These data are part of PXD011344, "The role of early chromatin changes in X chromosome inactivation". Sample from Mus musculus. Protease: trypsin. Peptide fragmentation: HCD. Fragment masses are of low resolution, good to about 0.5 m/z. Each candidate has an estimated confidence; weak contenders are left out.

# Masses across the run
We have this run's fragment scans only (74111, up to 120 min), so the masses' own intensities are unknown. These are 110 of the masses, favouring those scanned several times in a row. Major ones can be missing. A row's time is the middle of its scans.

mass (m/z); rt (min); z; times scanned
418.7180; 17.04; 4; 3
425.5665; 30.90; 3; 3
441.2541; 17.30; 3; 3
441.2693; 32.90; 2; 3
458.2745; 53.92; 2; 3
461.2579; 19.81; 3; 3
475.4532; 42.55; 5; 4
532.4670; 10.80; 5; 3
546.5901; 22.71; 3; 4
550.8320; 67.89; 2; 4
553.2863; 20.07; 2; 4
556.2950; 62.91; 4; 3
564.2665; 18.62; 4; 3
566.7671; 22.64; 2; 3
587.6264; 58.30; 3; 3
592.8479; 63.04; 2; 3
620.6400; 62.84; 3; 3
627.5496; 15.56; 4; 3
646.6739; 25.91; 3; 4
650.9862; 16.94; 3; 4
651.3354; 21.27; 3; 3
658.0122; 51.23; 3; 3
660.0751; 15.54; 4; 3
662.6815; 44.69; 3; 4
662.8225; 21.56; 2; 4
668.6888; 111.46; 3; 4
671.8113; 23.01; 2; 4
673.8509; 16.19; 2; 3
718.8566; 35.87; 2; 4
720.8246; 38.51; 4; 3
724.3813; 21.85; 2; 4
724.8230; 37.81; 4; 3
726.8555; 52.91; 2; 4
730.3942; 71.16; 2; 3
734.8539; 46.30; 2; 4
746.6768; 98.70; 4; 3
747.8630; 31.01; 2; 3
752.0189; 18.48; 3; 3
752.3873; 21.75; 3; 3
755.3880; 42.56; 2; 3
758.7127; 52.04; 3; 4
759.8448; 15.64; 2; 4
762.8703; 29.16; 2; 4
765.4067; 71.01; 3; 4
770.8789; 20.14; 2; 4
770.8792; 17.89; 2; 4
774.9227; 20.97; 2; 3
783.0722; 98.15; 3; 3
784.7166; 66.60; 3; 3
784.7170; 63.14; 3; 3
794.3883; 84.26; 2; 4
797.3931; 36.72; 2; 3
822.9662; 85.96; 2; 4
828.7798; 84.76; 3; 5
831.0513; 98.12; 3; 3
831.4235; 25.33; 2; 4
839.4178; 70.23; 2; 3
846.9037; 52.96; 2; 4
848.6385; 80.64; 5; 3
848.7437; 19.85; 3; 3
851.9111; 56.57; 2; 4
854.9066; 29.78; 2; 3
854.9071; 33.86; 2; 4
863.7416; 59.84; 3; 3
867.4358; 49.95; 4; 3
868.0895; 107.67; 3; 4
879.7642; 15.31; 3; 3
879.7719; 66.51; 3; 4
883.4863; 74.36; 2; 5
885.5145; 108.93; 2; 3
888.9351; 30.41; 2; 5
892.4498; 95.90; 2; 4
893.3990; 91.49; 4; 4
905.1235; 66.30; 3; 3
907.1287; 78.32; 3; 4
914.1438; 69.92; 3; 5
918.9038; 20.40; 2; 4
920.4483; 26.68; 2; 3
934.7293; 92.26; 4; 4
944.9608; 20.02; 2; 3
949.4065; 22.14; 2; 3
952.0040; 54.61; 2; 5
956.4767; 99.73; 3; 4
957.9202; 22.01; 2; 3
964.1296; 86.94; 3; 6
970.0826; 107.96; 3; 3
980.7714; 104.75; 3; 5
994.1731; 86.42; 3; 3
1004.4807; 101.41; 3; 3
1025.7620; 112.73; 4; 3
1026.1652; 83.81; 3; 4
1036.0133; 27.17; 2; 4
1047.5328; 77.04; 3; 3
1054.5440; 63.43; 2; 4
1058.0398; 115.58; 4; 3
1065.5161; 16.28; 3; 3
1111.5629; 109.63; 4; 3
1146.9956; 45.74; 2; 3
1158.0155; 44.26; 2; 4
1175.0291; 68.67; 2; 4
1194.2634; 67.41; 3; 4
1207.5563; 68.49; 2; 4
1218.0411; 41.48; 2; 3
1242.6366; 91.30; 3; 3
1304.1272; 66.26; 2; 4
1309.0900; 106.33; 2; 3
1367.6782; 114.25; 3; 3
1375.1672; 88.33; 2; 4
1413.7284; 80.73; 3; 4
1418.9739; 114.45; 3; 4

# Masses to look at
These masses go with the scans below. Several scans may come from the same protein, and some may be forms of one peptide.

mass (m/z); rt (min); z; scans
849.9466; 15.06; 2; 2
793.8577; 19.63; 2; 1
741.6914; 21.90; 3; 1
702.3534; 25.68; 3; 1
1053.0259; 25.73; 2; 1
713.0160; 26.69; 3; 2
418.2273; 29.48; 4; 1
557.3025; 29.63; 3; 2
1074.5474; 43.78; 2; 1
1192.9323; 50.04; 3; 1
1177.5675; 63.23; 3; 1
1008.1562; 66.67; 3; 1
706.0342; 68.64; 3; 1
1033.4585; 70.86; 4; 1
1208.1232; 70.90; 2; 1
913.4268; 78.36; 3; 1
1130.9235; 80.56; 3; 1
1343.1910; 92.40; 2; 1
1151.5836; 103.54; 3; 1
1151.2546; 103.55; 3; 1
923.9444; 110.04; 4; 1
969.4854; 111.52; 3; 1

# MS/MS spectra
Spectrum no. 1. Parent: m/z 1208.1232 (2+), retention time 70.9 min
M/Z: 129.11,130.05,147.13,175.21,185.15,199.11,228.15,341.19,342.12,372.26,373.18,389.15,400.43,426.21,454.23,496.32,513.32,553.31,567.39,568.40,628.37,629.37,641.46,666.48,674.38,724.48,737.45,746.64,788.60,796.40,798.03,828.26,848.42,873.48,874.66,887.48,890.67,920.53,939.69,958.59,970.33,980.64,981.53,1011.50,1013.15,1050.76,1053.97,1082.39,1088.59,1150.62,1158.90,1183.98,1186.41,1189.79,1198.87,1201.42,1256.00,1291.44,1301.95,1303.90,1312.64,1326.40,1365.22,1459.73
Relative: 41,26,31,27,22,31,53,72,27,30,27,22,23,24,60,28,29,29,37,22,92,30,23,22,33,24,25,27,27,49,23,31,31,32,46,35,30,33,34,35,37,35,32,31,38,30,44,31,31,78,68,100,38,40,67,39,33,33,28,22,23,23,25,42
Peak annotations: 129.11 (y1-H2O) | 147.13 (y1) | 228.15 (b2) | 372.26 (a4 or y3-NH3) | 389.15 (y3) | 400.43 (b4) | 496.32 (b5-NH3) | 513.32 (b5) | 628.37 (b6) | 629.37 (b6 13C) | 746.64 (b14^2) | 796.40 (b8) | 1150.62 (y10) | 1198.87 (parent-H2O^2)
Peptide: KVTALDPAPVWSPEGYMALQNK
Estimated confidence: probable
Protein: Protein PRRC2B (Prrc2b, Q7TPM1)

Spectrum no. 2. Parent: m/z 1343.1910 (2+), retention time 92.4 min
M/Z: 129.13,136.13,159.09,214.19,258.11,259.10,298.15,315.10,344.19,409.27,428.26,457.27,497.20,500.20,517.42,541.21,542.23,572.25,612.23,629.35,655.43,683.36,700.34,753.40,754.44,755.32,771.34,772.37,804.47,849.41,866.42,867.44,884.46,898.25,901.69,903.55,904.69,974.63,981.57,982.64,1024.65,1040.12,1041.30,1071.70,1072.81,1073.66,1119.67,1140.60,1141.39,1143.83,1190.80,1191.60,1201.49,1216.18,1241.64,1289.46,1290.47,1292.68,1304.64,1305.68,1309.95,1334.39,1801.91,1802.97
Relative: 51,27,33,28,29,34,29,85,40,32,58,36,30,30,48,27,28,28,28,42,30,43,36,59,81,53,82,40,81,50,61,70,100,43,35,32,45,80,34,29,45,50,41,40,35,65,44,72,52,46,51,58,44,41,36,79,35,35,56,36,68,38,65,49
Peak annotations: 129.13 (y1-H2O) | 159.09 (a2) | 298.15 (b3-NH3) | 315.10 (b3) | 428.26 (b4) | 500.20 (y5-NH3) | 517.42 (y5) | 542.23 (b5) | 612.23 (b6-NH3) | 629.35 (b6) | 700.34 (b7) | 753.40 (b8-H2O) | 771.34 (b8) | 772.37 (b8 13C) | 804.47 (y8) | 866.42 (b9-H2O) | 867.44 (b9-NH3) | 884.46 (b9) | 901.69 (y17^2) | 903.55 (y9) | 974.63 (y10) | 981.57 (b10) | 1073.66 (y11) | 1241.64 (b12) | 1334.39 (parent-H2O^2) | 1801.91 (y17) | 1802.97 (y17 13C)
Peptide: GEQINSAALPEMENQVAVSSLSAVIK
Estimated confidence: confident
Protein: DNA mismatch repair protein Msh2 (Msh2, P43247)

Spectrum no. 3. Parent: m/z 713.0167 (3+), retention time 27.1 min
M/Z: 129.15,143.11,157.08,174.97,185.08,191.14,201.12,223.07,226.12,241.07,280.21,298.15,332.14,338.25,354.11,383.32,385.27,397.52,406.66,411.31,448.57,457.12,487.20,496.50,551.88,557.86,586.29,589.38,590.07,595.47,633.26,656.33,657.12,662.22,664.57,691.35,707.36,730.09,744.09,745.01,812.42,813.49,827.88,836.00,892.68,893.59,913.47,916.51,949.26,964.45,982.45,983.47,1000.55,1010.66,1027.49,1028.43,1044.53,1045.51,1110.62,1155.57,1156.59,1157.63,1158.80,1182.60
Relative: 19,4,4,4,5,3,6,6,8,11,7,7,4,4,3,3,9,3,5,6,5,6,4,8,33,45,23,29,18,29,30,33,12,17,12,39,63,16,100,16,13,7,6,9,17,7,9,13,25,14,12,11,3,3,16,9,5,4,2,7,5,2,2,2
Peak annotations: 201.12 (a2) | 223.07 (y2-H2O) | 241.07 (y2) | 354.11 (y3) | 385.27 (b3) | 406.66 (b7^2) | 557.86 (b15^3) | 595.47 (b16^3) | 633.26 (y6-H2O or b17^3) | 656.33 (a6 or b18-H2O^3) | 662.22 (b18^3) | 707.36 (parent-H2O^3) | 744.09 (b13^2) | 812.42 (b7) | 813.49 (b7 13C) | 836.00 (b15^2) | 892.68 (b16^2) | 913.47 (b8) | 949.26 (b17^2) | 964.45 (y9-H2O) | 982.45 (y9) | 1027.49 (b9) | 1028.43 (b9 13C) | 1110.62 (y10) | 1155.57 (b10) | 1156.59 (b10 13C)
Peptide: VERPDSQTNKPPHPSLLSC[+31.9898]
Estimated confidence: probable
Protein: ATPase family AAA domain-containing protein 3A (Atad3a, Q925I1)

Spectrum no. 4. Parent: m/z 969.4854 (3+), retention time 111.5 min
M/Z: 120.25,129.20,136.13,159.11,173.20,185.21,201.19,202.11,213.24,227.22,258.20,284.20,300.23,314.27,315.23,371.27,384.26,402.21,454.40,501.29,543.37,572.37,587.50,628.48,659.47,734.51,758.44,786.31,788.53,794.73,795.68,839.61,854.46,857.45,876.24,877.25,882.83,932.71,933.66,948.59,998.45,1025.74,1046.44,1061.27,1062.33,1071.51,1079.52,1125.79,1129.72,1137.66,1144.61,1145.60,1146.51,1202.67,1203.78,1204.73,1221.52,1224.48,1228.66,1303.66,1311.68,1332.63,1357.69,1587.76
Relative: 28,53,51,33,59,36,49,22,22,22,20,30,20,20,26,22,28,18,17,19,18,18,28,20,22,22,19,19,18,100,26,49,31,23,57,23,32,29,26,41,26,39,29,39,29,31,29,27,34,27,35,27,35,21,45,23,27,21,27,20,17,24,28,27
Peak annotations: 120.25 (immonium F) | 129.20 (y1-H2O) | 136.13 (immonium Y) | 173.20 (a2) | 201.19 (b2) | 315.23 (b3) | 384.26 (b4-H2O) | 402.21 (b4) | 501.29 (b5) | 659.47 (y5) | 758.44 (y6) | 786.31 (b8) | 794.73 (y14^2) | 857.45 (b9) | 876.24 (y15^2) | 932.71 (y16^2) | 1025.74 (y18^2) | 1061.27 (y19^2) | 1146.51 (y21^2) | 1203.78 (y22^2) | 1587.76 (y14)
Peptide: SINSVDGLASVLYPGCDTLDKVFMYAK
Estimated confidence: probable
Protein: Fatty acid CoA ligase Acsl3 (Acsl3, Q9CZW4)

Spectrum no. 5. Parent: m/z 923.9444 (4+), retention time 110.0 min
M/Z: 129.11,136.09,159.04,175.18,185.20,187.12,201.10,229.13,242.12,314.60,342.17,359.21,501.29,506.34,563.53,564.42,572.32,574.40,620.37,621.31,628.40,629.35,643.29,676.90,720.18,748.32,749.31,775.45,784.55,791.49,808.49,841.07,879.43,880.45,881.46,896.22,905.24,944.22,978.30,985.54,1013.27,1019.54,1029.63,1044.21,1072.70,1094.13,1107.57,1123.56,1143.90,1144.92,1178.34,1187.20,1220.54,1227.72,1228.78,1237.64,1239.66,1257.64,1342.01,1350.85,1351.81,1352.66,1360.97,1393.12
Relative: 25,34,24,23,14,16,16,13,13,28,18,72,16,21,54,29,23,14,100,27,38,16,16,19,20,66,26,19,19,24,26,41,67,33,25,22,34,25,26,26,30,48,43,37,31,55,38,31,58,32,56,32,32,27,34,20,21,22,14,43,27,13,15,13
Peak annotations: 175.18 (y1) | 229.13 (b4^2) | 342.17 (y3-NH3) | 359.21 (y3) | 506.34 (y4) | 620.37 (y6) | 621.31 (y6 13C) | 676.90 (b12^2) | 748.32 (y7) | 749.31 (y7 13C) | 784.55 (b14^2) | 841.07 (b15^2) | 879.43 (y8) | 880.45 (y8 13C) | 905.24 (b16^2) | 1044.21 (b29^3) | 1094.13 (b20^2) | 1107.57 (y10) | 1143.90 (b21^2) | 1187.20 (b22^2) | 1220.54 (y11) | 1239.66 (b11) | 1350.85 (b25^2)
Peptide: MTSHHFEGAQILSQLQCSGMVSVLDLMQGGFPSR at M+1
Estimated confidence: confident
Protein: Unconventional myosin-VI (Myo6, Q64331)

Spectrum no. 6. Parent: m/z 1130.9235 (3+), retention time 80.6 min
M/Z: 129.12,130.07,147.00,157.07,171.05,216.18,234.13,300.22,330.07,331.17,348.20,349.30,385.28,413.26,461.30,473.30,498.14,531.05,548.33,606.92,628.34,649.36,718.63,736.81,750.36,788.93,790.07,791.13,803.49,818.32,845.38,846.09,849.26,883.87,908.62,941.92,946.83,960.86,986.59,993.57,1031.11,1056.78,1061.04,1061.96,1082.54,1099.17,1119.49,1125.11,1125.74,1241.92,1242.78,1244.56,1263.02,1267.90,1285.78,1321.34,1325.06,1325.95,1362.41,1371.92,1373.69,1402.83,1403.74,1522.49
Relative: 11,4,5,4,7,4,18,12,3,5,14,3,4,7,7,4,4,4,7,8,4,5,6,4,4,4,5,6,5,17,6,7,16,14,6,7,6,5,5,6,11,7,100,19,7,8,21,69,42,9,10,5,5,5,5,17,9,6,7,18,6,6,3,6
Peak annotations: nothing assigned
Peptide: no confident match

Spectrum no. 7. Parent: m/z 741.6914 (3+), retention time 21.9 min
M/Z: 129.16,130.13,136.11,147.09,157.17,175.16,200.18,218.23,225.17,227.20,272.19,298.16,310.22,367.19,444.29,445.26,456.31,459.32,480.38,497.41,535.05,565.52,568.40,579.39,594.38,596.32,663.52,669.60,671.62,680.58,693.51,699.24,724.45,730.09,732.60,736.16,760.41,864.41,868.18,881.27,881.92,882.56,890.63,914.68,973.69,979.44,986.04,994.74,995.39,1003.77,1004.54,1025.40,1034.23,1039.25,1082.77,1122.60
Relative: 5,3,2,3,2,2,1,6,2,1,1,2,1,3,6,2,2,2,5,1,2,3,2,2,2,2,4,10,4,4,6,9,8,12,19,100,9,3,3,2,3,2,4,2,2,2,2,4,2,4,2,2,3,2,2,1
Peak annotations: 136.11 (immonium Y) | 147.09 (y1) | 218.23 (y2) | 444.29 (y4) | 445.26 (y4 13C) | 565.52 (b9^2) | 669.60 (b16^3) | 680.58 (b11^2) | 732.60 (y12^2) | 736.16 (parent-H2O^3) | 760.41 (b6) | 864.41 (y7) | 890.63 (b14^2) | 1003.77 (b16^2) | 1034.23 (y17^2) | 1039.25 (b17^2)
Peptide: RPYEVDGRRDDAYWPEAK
Estimated confidence: confident
Protein: Scaffold attachment factor B1 (Safb, D3YXK2)

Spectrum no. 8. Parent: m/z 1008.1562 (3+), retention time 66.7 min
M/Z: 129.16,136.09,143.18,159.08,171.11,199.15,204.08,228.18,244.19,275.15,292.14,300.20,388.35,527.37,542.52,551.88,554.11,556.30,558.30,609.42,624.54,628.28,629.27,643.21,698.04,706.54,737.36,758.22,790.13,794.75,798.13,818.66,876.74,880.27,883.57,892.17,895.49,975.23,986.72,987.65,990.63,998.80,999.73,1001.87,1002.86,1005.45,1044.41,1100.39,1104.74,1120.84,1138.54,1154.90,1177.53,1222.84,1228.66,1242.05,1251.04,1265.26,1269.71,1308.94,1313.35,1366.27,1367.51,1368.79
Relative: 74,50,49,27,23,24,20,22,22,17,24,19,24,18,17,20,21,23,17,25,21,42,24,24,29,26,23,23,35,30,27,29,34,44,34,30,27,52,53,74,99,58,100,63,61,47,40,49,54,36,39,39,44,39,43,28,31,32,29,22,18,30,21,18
Peak annotations: 129.16 (y1-H2O) | 136.09 (immonium Y) | 159.08 (immonium W) | 204.08 (b3^2) | 275.15 (b2-NH3) | 292.14 (b2) | 628.28 (b11^2 or y15^3) | 698.04 (y11^2) | 737.36 (y5) | 758.22 (b13^2) | 1044.41 (b9) | 1251.04 (y21^2) | 1308.94 (y22^2) | 1366.27 (y23^2) | 1368.79 (b12)
Peptide: YQDDNSLAHPNLFIEKAEAEEKWFK
Estimated confidence: probable
Protein: Serine/Arginine-related protein 53 (Rsrc1, Q9DBU6)

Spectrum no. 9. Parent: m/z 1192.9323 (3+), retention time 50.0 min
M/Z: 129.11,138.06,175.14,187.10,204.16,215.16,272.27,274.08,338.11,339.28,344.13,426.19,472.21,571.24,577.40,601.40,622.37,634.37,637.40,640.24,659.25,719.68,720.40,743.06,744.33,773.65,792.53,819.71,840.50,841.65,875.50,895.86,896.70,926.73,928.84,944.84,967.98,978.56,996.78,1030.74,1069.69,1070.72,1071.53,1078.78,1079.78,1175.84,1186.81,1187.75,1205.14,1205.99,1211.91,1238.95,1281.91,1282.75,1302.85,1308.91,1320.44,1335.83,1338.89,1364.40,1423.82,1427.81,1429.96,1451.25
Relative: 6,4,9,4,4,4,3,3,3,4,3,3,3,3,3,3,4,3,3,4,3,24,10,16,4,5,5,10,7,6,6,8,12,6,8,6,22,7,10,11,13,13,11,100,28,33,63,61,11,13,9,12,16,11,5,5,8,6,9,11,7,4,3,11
Peak annotations: 175.14 (y1) | 187.10 (a2) | 215.16 (b2) | 274.08 (y2) | 344.13 (b3) | 571.24 (b6-H2O) | 743.06 (y13^2) | 967.98 (y26^3) | 996.78 (y27^3) | 1186.81 (parent-H2O^3) | 1281.91 (y23^2) | 1451.25 (y26^2)
Peptide: DVEGSTSPQIGDKVEFSISDKQRPGQQIATCVR at M+1
Estimated confidence: likely
Protein: Cold shock domain-containing protein E1 (Csde1, Q91W50), if the peptide is right

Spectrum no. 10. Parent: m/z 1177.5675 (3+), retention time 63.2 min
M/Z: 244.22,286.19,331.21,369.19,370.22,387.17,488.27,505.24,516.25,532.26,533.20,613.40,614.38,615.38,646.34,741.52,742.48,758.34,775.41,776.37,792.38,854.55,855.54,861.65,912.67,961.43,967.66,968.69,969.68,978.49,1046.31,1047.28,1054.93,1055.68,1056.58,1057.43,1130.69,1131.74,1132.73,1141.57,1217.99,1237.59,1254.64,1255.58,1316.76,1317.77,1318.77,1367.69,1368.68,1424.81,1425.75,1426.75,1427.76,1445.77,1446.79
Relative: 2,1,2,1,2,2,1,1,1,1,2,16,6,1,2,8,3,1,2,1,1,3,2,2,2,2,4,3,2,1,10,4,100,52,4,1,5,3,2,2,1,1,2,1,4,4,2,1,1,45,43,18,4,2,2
Peak annotations: 613.40 (b6) | 614.38 (b6 13C) | 741.52 (y6-H2O)
Peptide: EPVEASEWNKTSSKDVNISDALQDQLNEQQK
Estimated confidence: unlikely
Competing matches: KFLVPDMM[+15.9949]DDICQEQFLELSYLNGVPEPSR at M+1, unlikely; KFLVPDM[+15.9949]MDDICQEQFLELSYLNGVPEPSR at M+1, unlikely

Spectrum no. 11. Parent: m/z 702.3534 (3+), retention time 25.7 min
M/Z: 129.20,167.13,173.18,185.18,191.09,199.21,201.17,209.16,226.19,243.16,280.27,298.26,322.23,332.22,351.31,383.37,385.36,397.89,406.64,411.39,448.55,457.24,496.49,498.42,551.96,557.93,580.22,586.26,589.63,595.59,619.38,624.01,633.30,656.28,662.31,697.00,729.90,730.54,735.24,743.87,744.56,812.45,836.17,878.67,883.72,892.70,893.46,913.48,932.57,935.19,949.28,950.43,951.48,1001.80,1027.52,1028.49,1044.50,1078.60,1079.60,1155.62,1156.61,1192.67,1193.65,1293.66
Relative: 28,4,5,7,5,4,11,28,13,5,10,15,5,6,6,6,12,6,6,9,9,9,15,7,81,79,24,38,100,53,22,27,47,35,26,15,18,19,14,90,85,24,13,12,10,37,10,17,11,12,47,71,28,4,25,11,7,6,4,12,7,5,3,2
Against scan 3, this peptide measures about 31.99 Da lighter. Recurring here: that scan's b10, b13^2, b15^2, b15^3, b16^2, b16^3, b17^2 and b18^3. Shifted by that mass: scan 3's y2 to 209.16, y3 to 322.23, y9 to 950.43, y10 to 1078.60.
Peak annotations: 191.09 (y2-H2O) | 201.17 (a2) | 209.16 (y2) | 322.23 (y3) | 385.36 (b3) | 457.24 (b8^2) | 496.49 (b13^3) | 557.93 (b15^3) | 580.22 (b5-NH3) | 595.59 (b16^3) | 619.38 (y6) | 633.30 (b17^3) | 662.31 (b18^3) | 743.87 (b13^2) | 812.45 (b7 or y15^2) | 836.17 (b15^2) | 883.72 (b16-H2O^2) | 892.70 (b16^2) | 913.48 (b8) | 949.28 (b17^2) | 950.43 (y9) | 951.48 (y9 13C) | 1027.52 (b9) | 1028.49 (b9 13C) | 1078.60 (y10) | 1079.60 (y10 13C) | 1155.62 (b10) | 1156.61 (b10 13C) | 1192.67 (y11) | 1193.65 (y11 13C) | 1293.66 (y12)
Peptide: VERPDSQTNKPPHPSLLSC
Estimated confidence: confident
Protein: ATPase family AAA domain-containing protein 3A (Atad3a, Q925I1)

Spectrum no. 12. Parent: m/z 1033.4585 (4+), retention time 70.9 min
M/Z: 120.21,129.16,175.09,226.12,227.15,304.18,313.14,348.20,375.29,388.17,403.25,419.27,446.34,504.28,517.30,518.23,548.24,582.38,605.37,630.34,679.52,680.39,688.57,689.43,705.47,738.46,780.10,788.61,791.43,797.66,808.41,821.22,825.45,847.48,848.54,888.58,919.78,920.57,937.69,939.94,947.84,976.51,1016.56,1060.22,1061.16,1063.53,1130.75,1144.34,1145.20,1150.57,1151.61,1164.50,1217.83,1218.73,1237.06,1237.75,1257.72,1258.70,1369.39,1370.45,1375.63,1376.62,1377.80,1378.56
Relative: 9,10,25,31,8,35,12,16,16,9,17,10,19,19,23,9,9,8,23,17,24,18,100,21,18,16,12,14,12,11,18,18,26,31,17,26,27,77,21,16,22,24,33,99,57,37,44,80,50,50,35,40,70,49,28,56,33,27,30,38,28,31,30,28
Peak annotations: 120.21 (immonium F) | 129.16 (b2) | 175.09 (y1) | 304.18 (y2) | 403.25 (y3) | 504.28 (y4) | 605.37 (y5) | 688.57 (y12^2) | 847.48 (y7) | 848.54 (y7 13C) | 976.51 (y8) | 1060.22 (b19^2) | 1063.53 (y9) | 1144.34 (b21^2) | 1150.57 (y10) | 1151.61 (y10 13C) | 1164.50 (b11) | 1217.83 (b22^2) | 1375.63 (y12)
Peptide: GASQFMGHGYQPPTYHDMLPAFMCSPQSSENQTTVER at M+1
Estimated confidence: confident
Protein: Protein PRRC2B (Prrc2b, Q7TPM1)

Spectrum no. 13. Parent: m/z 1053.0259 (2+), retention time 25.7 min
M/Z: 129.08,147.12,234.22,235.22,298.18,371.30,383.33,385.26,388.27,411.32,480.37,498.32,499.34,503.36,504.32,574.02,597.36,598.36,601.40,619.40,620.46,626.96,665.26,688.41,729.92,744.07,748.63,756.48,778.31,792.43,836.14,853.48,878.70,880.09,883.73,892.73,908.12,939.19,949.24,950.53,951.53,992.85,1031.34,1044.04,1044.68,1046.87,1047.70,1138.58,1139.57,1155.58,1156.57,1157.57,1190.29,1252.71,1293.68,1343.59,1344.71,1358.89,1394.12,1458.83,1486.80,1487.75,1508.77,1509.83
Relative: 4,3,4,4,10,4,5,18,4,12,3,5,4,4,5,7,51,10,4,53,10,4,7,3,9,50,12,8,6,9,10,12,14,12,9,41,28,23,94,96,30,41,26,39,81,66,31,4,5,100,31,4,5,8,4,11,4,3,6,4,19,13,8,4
The same neutral mass as scan 11, in a different charge state and at about the same time. Shared peaks include scan 11's b10, b13^2, b15^2, b16^2, b17^2, y6, y9 and y12.
Peak annotations: 385.26 (b3) | 504.32 (y5-H2O) | 597.36 (b5) | 598.36 (b5 13C) | 601.40 (y6-H2O) | 619.40 (y6) | 620.46 (y6 13C) | 626.96 (b11^2) | 744.07 (b13^2) | 756.48 (y7) | 792.43 (b14^2) | 836.14 (b15^2) | 853.48 (y8) | 892.73 (b16^2) | 939.19 (y17^2) | 949.24 (b17^2) | 950.53 (y9) | 951.53 (y9 13C) | 992.85 (b18^2) | 1044.04 (parent-H2O^2) | 1138.58 (b10-NH3) | 1155.58 (b10) | 1156.57 (b10 13C) | 1252.71 (b11) | 1293.68 (y12) | 1458.83 (a13) | 1486.80 (b13) | 1487.75 (b13 13C) | 1508.77 (y14) | 1509.83 (y14 13C)
Peptide: VERPDSQTNKPPHPSLLSC
Estimated confidence: confident
Protein: ATPase family AAA domain-containing protein 3A (Atad3a, Q925I1)

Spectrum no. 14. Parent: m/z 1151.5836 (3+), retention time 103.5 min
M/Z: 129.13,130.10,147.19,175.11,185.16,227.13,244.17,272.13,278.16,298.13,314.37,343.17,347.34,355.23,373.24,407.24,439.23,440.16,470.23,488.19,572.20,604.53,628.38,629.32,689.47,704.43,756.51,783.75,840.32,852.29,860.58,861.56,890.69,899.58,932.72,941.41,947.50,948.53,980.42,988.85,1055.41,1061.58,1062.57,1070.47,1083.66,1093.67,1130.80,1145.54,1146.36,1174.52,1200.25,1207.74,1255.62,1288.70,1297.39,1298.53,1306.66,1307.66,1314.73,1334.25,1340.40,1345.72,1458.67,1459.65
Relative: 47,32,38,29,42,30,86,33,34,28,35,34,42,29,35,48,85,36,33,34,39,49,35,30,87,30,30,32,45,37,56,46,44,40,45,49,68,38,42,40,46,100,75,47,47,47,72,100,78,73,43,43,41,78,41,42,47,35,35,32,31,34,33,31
Peak annotations: 129.13 (y1-H2O) | 147.19 (y1) | 227.13 (y2-NH3) | 244.17 (y2 or a3) | 272.13 (b3) | 355.23 (b4-H2O) | 373.24 (b4) | 407.24 (y3) | 470.23 (b5-H2O) | 488.19 (b5) | 783.75 (b16^2) | 840.32 (b17^2) | 860.58 (y7) | 890.69 (b18^2) | 941.41 (b19^2) | 947.50 (y8) | 948.53 (y8 13C) | 1061.58 (y9) | 1062.57 (y9 13C) | 1145.54 (parent-H2O^3) | 1174.52 (y10) | 1288.70 (y11) | 1306.66 (b13) | 1307.66 (b13 13C) | 1340.40 (y25^2) | 1458.67 (y13) | 1459.65 (y13 13C)
Peptide: AAETDPGMVHLALGSDLTTLGLNLNSPENLYPK at M+1
Estimated confidence: possible
Competing matches: AAETDPGMVHLALGSDLTTLGLN[+0.9840]LNSPENLYPK, unlikely
Either deamidation, or the instrument picked a heavier isotope.
Protein: CCR4-NOT transcription complex subunit 2 (Cnot2, Q8C5L3), if the peptide is right

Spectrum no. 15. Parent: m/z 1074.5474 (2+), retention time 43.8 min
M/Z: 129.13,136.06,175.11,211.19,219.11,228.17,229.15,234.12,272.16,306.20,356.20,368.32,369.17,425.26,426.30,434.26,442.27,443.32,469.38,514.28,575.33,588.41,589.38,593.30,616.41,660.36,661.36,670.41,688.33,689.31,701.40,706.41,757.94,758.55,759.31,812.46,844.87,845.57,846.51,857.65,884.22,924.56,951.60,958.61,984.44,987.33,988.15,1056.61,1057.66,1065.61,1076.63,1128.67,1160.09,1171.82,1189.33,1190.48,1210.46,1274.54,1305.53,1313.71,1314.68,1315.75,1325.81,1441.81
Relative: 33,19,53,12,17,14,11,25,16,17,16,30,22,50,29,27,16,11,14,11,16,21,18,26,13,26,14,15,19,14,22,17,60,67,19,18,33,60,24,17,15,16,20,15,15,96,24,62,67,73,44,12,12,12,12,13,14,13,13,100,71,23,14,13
Peak annotations: 129.13 (y1-H2O) | 136.06 (immonium Y) | 175.11 (b2) | 234.12 (y2) | 272.16 (b3) | 434.26 (y4) | 575.33 (b6-H2O) | 593.30 (b6) | 688.33 (b7-H2O) | 701.40 (y7) | 706.41 (b7) | 758.55 (y8) | 845.57 (y9) | 846.51 (y9 13C) | 958.61 (y10) | 987.33 (y19^2) | 1313.71 (y13) | 1314.68 (y13 13C) | 1441.81 (y14)
Peptide: SSPYGTLKPEEISGPGLAESK at M+1
Estimated confidence: confident
Protein: Protein PRRC2B (Prrc2b, Q7TPM1)

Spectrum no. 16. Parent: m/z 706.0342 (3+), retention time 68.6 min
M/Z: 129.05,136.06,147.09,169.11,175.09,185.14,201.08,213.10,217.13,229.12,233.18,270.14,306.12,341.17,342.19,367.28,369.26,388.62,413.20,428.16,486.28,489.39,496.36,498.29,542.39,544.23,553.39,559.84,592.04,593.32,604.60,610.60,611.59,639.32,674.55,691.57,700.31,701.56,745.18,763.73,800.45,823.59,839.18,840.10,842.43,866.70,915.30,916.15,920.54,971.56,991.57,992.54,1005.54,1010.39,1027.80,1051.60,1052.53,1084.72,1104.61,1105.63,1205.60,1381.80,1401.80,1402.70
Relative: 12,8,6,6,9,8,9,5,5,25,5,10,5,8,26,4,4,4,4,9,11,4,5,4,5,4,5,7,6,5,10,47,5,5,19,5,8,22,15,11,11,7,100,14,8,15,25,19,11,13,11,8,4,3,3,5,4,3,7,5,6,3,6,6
Peak annotations: 147.09 (a2) | 175.09 (y1 or b2) | 270.14 (b3-H2O) | 367.28 (b4-H2O) | 496.36 (y9^2) | 610.60 (y17^3) | 639.32 (y5) | 700.31 (parent-H2O^3) | 701.56 (y13^2) | 745.18 (y14^2) | 839.18 (b17-H2O^2) | 866.70 (y16^2) | 915.30 (y17^2) | 920.54 (y8) | 971.56 (y18^2 or b19^2) | 991.57 (y9) | 992.54 (y9 13C) | 1104.61 (y10) | 1105.63 (y10 13C) | 1205.60 (y11) | 1401.80 (y13)
Peptide: SSLPDQSPVTLASGHFAVFR
Estimated confidence: confident
Protein: Transmembrane protein 131 (Tmem131, O70472)

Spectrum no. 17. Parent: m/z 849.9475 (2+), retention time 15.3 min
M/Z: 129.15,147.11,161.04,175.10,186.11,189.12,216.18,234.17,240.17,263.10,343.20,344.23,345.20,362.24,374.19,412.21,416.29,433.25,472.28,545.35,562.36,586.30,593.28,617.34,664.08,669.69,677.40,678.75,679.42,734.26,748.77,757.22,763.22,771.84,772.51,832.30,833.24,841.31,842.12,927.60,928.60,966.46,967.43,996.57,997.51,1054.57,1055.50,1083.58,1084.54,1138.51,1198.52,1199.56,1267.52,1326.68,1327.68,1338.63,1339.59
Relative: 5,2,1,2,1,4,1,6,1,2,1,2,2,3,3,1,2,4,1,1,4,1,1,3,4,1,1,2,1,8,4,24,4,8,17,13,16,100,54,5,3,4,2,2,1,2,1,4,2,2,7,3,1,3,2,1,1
Peak annotations: 175.10 (y1) | 416.29 (y3) | 545.35 (y4) | 757.22 (y12^2) | 772.51 (b7) | 841.31 (parent-H2O^2) | 927.60 (y7) | 928.60 (y7 13C)
Peptide: ADRENADIIREQIR
Estimated confidence: confident
Protein: ATPase family AAA domain-containing protein 3A (Atad3a, Q925I1)

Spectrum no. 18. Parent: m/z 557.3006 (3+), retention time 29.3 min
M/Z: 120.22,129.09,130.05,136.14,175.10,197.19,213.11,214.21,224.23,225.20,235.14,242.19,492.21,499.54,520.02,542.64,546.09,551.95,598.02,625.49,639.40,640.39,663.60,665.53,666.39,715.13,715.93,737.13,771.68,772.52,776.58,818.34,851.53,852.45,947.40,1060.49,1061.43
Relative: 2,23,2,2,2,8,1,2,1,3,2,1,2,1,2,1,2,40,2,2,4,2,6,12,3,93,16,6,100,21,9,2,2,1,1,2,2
Peak annotations: 129.09 (y1-H2O) | 197.19 (y3^2) | 225.20 (b2-NH3) | 639.40 (b11^2) | 715.13 (y12^2) | 771.68 (y13^2)
Peptide: KLEKNVSVM[+15.9949]TMVFK
Estimated confidence: likely

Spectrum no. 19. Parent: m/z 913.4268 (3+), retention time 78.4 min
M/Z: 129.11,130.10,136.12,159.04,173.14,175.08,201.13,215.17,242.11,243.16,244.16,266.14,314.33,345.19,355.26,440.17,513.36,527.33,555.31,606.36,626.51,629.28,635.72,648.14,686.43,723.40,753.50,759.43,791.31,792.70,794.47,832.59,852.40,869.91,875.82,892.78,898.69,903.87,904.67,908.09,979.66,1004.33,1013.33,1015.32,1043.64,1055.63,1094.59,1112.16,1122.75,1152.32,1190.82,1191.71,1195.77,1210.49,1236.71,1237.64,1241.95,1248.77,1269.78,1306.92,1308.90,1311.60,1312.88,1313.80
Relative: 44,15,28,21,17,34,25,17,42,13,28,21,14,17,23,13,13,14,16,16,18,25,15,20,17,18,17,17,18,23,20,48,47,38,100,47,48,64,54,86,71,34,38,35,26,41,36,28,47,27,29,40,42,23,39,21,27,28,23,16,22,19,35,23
Peak annotations: 136.12 (immonium Y) | 173.14 (a2) | 175.08 (y1) | 201.13 (b2) | 875.82 (y22^3) | 1004.33 (y8) | 1013.33 (y17^2) | 1094.59 (y18^2) | 1152.32 (y19^2 or b20^2) | 1195.77 (y20^2) | 1312.88 (y22^2)
Peptide: ISFSDYQNYLVNSCVKENPTMER at M+1
Estimated confidence: likely
Competing matches: ETHGGEEEMAEAIAELHLSGTVTGNR, unlikely
The evidence is split between these peptides.
Protein: RAS guanyl-releasing protein 1 (Rasgrp1, Q9Z1S3), if the peptide is right

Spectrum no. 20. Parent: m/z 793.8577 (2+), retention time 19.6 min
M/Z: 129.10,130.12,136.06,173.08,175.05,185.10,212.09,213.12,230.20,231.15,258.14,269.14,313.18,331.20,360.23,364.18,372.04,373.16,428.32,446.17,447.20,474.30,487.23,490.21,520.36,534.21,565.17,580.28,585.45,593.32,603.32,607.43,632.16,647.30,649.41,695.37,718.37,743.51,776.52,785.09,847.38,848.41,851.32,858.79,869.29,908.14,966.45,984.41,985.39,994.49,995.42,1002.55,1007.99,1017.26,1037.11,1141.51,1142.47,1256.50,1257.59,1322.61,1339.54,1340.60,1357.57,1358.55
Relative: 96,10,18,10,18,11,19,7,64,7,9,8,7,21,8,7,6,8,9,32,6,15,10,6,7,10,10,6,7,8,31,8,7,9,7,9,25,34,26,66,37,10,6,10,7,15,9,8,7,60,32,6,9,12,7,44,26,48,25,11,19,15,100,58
Peak annotations: 175.05 (y1) | 212.09 (b2-H2O) | 230.20 (b2) | 313.18 (b3-H2O) | 331.20 (b3) | 360.23 (y3) | 428.32 (b4-H2O) | 446.17 (b4) | 447.20 (b4 13C) | 474.30 (y4) | 593.32 (b5) | 603.32 (y5) | 718.37 (y6) | 743.51 (y12^2) | 785.09 (parent-H2O^2) | 847.38 (y7) | 848.41 (y7 13C) | 851.32 (b7-H2O) | 869.29 (b7) | 966.45 (b8-H2O) | 984.41 (b8) | 994.49 (y8) | 995.42 (y8 13C) | 1141.51 (y9) | 1142.47 (y9 13C) | 1256.50 (y10) | 1257.59 (y10 13C) | 1339.54 (y11-H2O) | 1357.57 (y11) | 1358.55 (y11 13C)
Peptide: TKTDFFEDENGQR
Estimated confidence: confident
Protein: Fatty acid CoA ligase Acsl3 (Acsl3, Q9CZW4)

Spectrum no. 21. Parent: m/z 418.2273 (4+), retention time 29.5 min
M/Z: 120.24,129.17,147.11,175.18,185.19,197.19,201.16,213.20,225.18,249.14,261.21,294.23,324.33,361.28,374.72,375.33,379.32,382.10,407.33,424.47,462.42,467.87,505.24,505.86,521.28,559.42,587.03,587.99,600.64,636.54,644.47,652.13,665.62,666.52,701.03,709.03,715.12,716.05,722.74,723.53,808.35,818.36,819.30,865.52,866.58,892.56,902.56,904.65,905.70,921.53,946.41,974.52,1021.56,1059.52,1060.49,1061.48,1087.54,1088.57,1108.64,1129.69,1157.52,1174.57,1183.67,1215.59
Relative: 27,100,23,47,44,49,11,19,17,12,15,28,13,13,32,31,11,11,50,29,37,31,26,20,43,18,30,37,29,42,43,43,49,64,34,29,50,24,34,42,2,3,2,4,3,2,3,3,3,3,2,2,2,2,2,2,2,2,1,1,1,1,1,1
Peak annotations: 175.18 (y1) | 225.18 (b2-NH3) | 375.33 (y7^2) | 636.54 (y12^2) | 715.12 (y13^2) | 808.35 (b7) | 921.53 (b8) | 946.41 (y9-NH3) | 1157.52 (y11)
Peptide: QLRDPPTITDVTSAR
Estimated confidence: probable
Protein: IgLON family member 5 (Iglon5, A0A0U1RP50)

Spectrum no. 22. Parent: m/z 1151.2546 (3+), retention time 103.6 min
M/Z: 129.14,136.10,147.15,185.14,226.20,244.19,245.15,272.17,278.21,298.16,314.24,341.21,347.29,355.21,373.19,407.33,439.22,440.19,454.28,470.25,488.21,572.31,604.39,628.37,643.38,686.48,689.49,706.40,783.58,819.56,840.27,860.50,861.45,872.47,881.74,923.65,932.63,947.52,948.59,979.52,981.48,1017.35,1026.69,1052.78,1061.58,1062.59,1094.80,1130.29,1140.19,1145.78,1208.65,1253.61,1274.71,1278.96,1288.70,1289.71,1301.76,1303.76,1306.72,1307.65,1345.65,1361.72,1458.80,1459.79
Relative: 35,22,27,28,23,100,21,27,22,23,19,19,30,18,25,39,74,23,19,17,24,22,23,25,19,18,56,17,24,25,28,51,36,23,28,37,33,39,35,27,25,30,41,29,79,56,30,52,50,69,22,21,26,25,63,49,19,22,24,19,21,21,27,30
Peak annotations: 129.14 (y1-H2O) | 136.10 (immonium Y) | 147.15 (y1) | 226.20 (y2-H2O) | 244.19 (y2) | 272.17 (b3) | 355.21 (b4-H2O) | 373.19 (b4) | 407.33 (y3) | 470.25 (b5-H2O) | 488.21 (b5) | 783.58 (b16^2) | 840.27 (b17^2) | 860.50 (y7) | 861.45 (y7 13C) | 872.47 (b9) | 881.74 (b18-H2O^2) | 947.52 (y8) | 981.48 (a10) | 1061.58 (y9) | 1062.59 (y9 13C) | 1130.29 (y21^2) | 1253.61 (b25^2) | 1288.70 (y11) | 1289.71 (y11 13C) | 1306.72 (b13) | 1307.65 (b13 13C) | 1345.65 (b14-H2O or b27^2) | 1458.80 (y13) | 1459.79 (y13 13C)
Peptide: AAETDPGMVHLALGSDLTTLGLNLNSPENLYPK
Estimated confidence: confident
Protein: CCR4-NOT transcription complex subunit 2 (Cnot2, Q8C5L3)

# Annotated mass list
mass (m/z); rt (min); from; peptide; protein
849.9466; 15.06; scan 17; ADRENADIIREQIR; Atad3a
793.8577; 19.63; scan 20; TKTDFFEDENGQR; Acsl3
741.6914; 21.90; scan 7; RPYEVDGRRDDAYWPEAK; Safb
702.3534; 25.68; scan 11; VERPDSQTNKPPHPSLLSC; Atad3a
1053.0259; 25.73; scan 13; VERPDSQTNKPPHPSLLSC; Atad3a
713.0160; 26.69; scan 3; VERPDSQTNKPPHPSLLSC[+31.9898]; Atad3a
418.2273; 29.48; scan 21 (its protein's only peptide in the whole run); QLRDPPTITDVTSAR; Iglon5 (rests on one peptide)
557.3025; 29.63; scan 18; KLEKNVSVM[+15.9949]TMVFK (uncertain); -
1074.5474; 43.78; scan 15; SSPYGTLKPEEISGPGLAESK at M+1; Prrc2b
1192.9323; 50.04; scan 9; DVEGSTSPQIGDKVEFSISDKQRPGQQIATCVR at M+1 (uncertain); Csde1, if the peptide is right
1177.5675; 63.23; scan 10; EPVEASEWNKTSSKDVNISDALQDQLNEQQK (only a guess); -
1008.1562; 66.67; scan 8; YQDDNSLAHPNLFIEKAEAEEKWFK; Rsrc1
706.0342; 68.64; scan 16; SSLPDQSPVTLASGHFAVFR; Tmem131
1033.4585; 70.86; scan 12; GASQFMGHGYQPPTYHDMLPAFMCSPQSSENQTTVER at M+1; Prrc2b
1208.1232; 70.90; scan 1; KVTALDPAPVWSPEGYMALQNK; Prrc2b
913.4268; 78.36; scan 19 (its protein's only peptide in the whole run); ISFSDYQNYLVNSCVKENPTMER at M+1 (uncertain); Rasgrp1, if the peptide is right (rests on one peptide)
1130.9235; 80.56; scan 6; unassigned; -
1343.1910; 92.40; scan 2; GEQINSAALPEMENQVAVSSLSAVIK; Msh2
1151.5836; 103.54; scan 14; AAETDPGMVHLALGSDLTTLGLNLNSPENLYPK at M+1 (only a guess); Cnot2, if the peptide is right
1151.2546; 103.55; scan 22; AAETDPGMVHLALGSDLTTLGLNLNSPENLYPK; Cnot2
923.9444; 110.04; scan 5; MTSHHFEGAQILSQLQCSGMVSVLDLMQGGFPSR at M+1; Myo6
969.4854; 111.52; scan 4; SINSVDGLASVLYPGCDTLDKVFMYAK; Acsl3

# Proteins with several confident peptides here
- Scans 1, 12 and 15: 3 peptides of Protein PRRC2B (Prrc2b, Q7TPM1). These scans cover residues 264-300, 751-772 and 1006-1026 of its 1486 residues.
- Scans 3, 11, 13 and 17: 2 peptides of ATPase family AAA domain-containing protein 3A (Atad3a, Q925I1). These scans cover residues 198-211 and 573-591 of its 591 residues.
- Scans 4 and 20: 2 peptides of Fatty acid CoA ligase Acsl3 (Acsl3, Q9CZW4). These scans cover residues 70-96 and 546-558 of its 720 residues.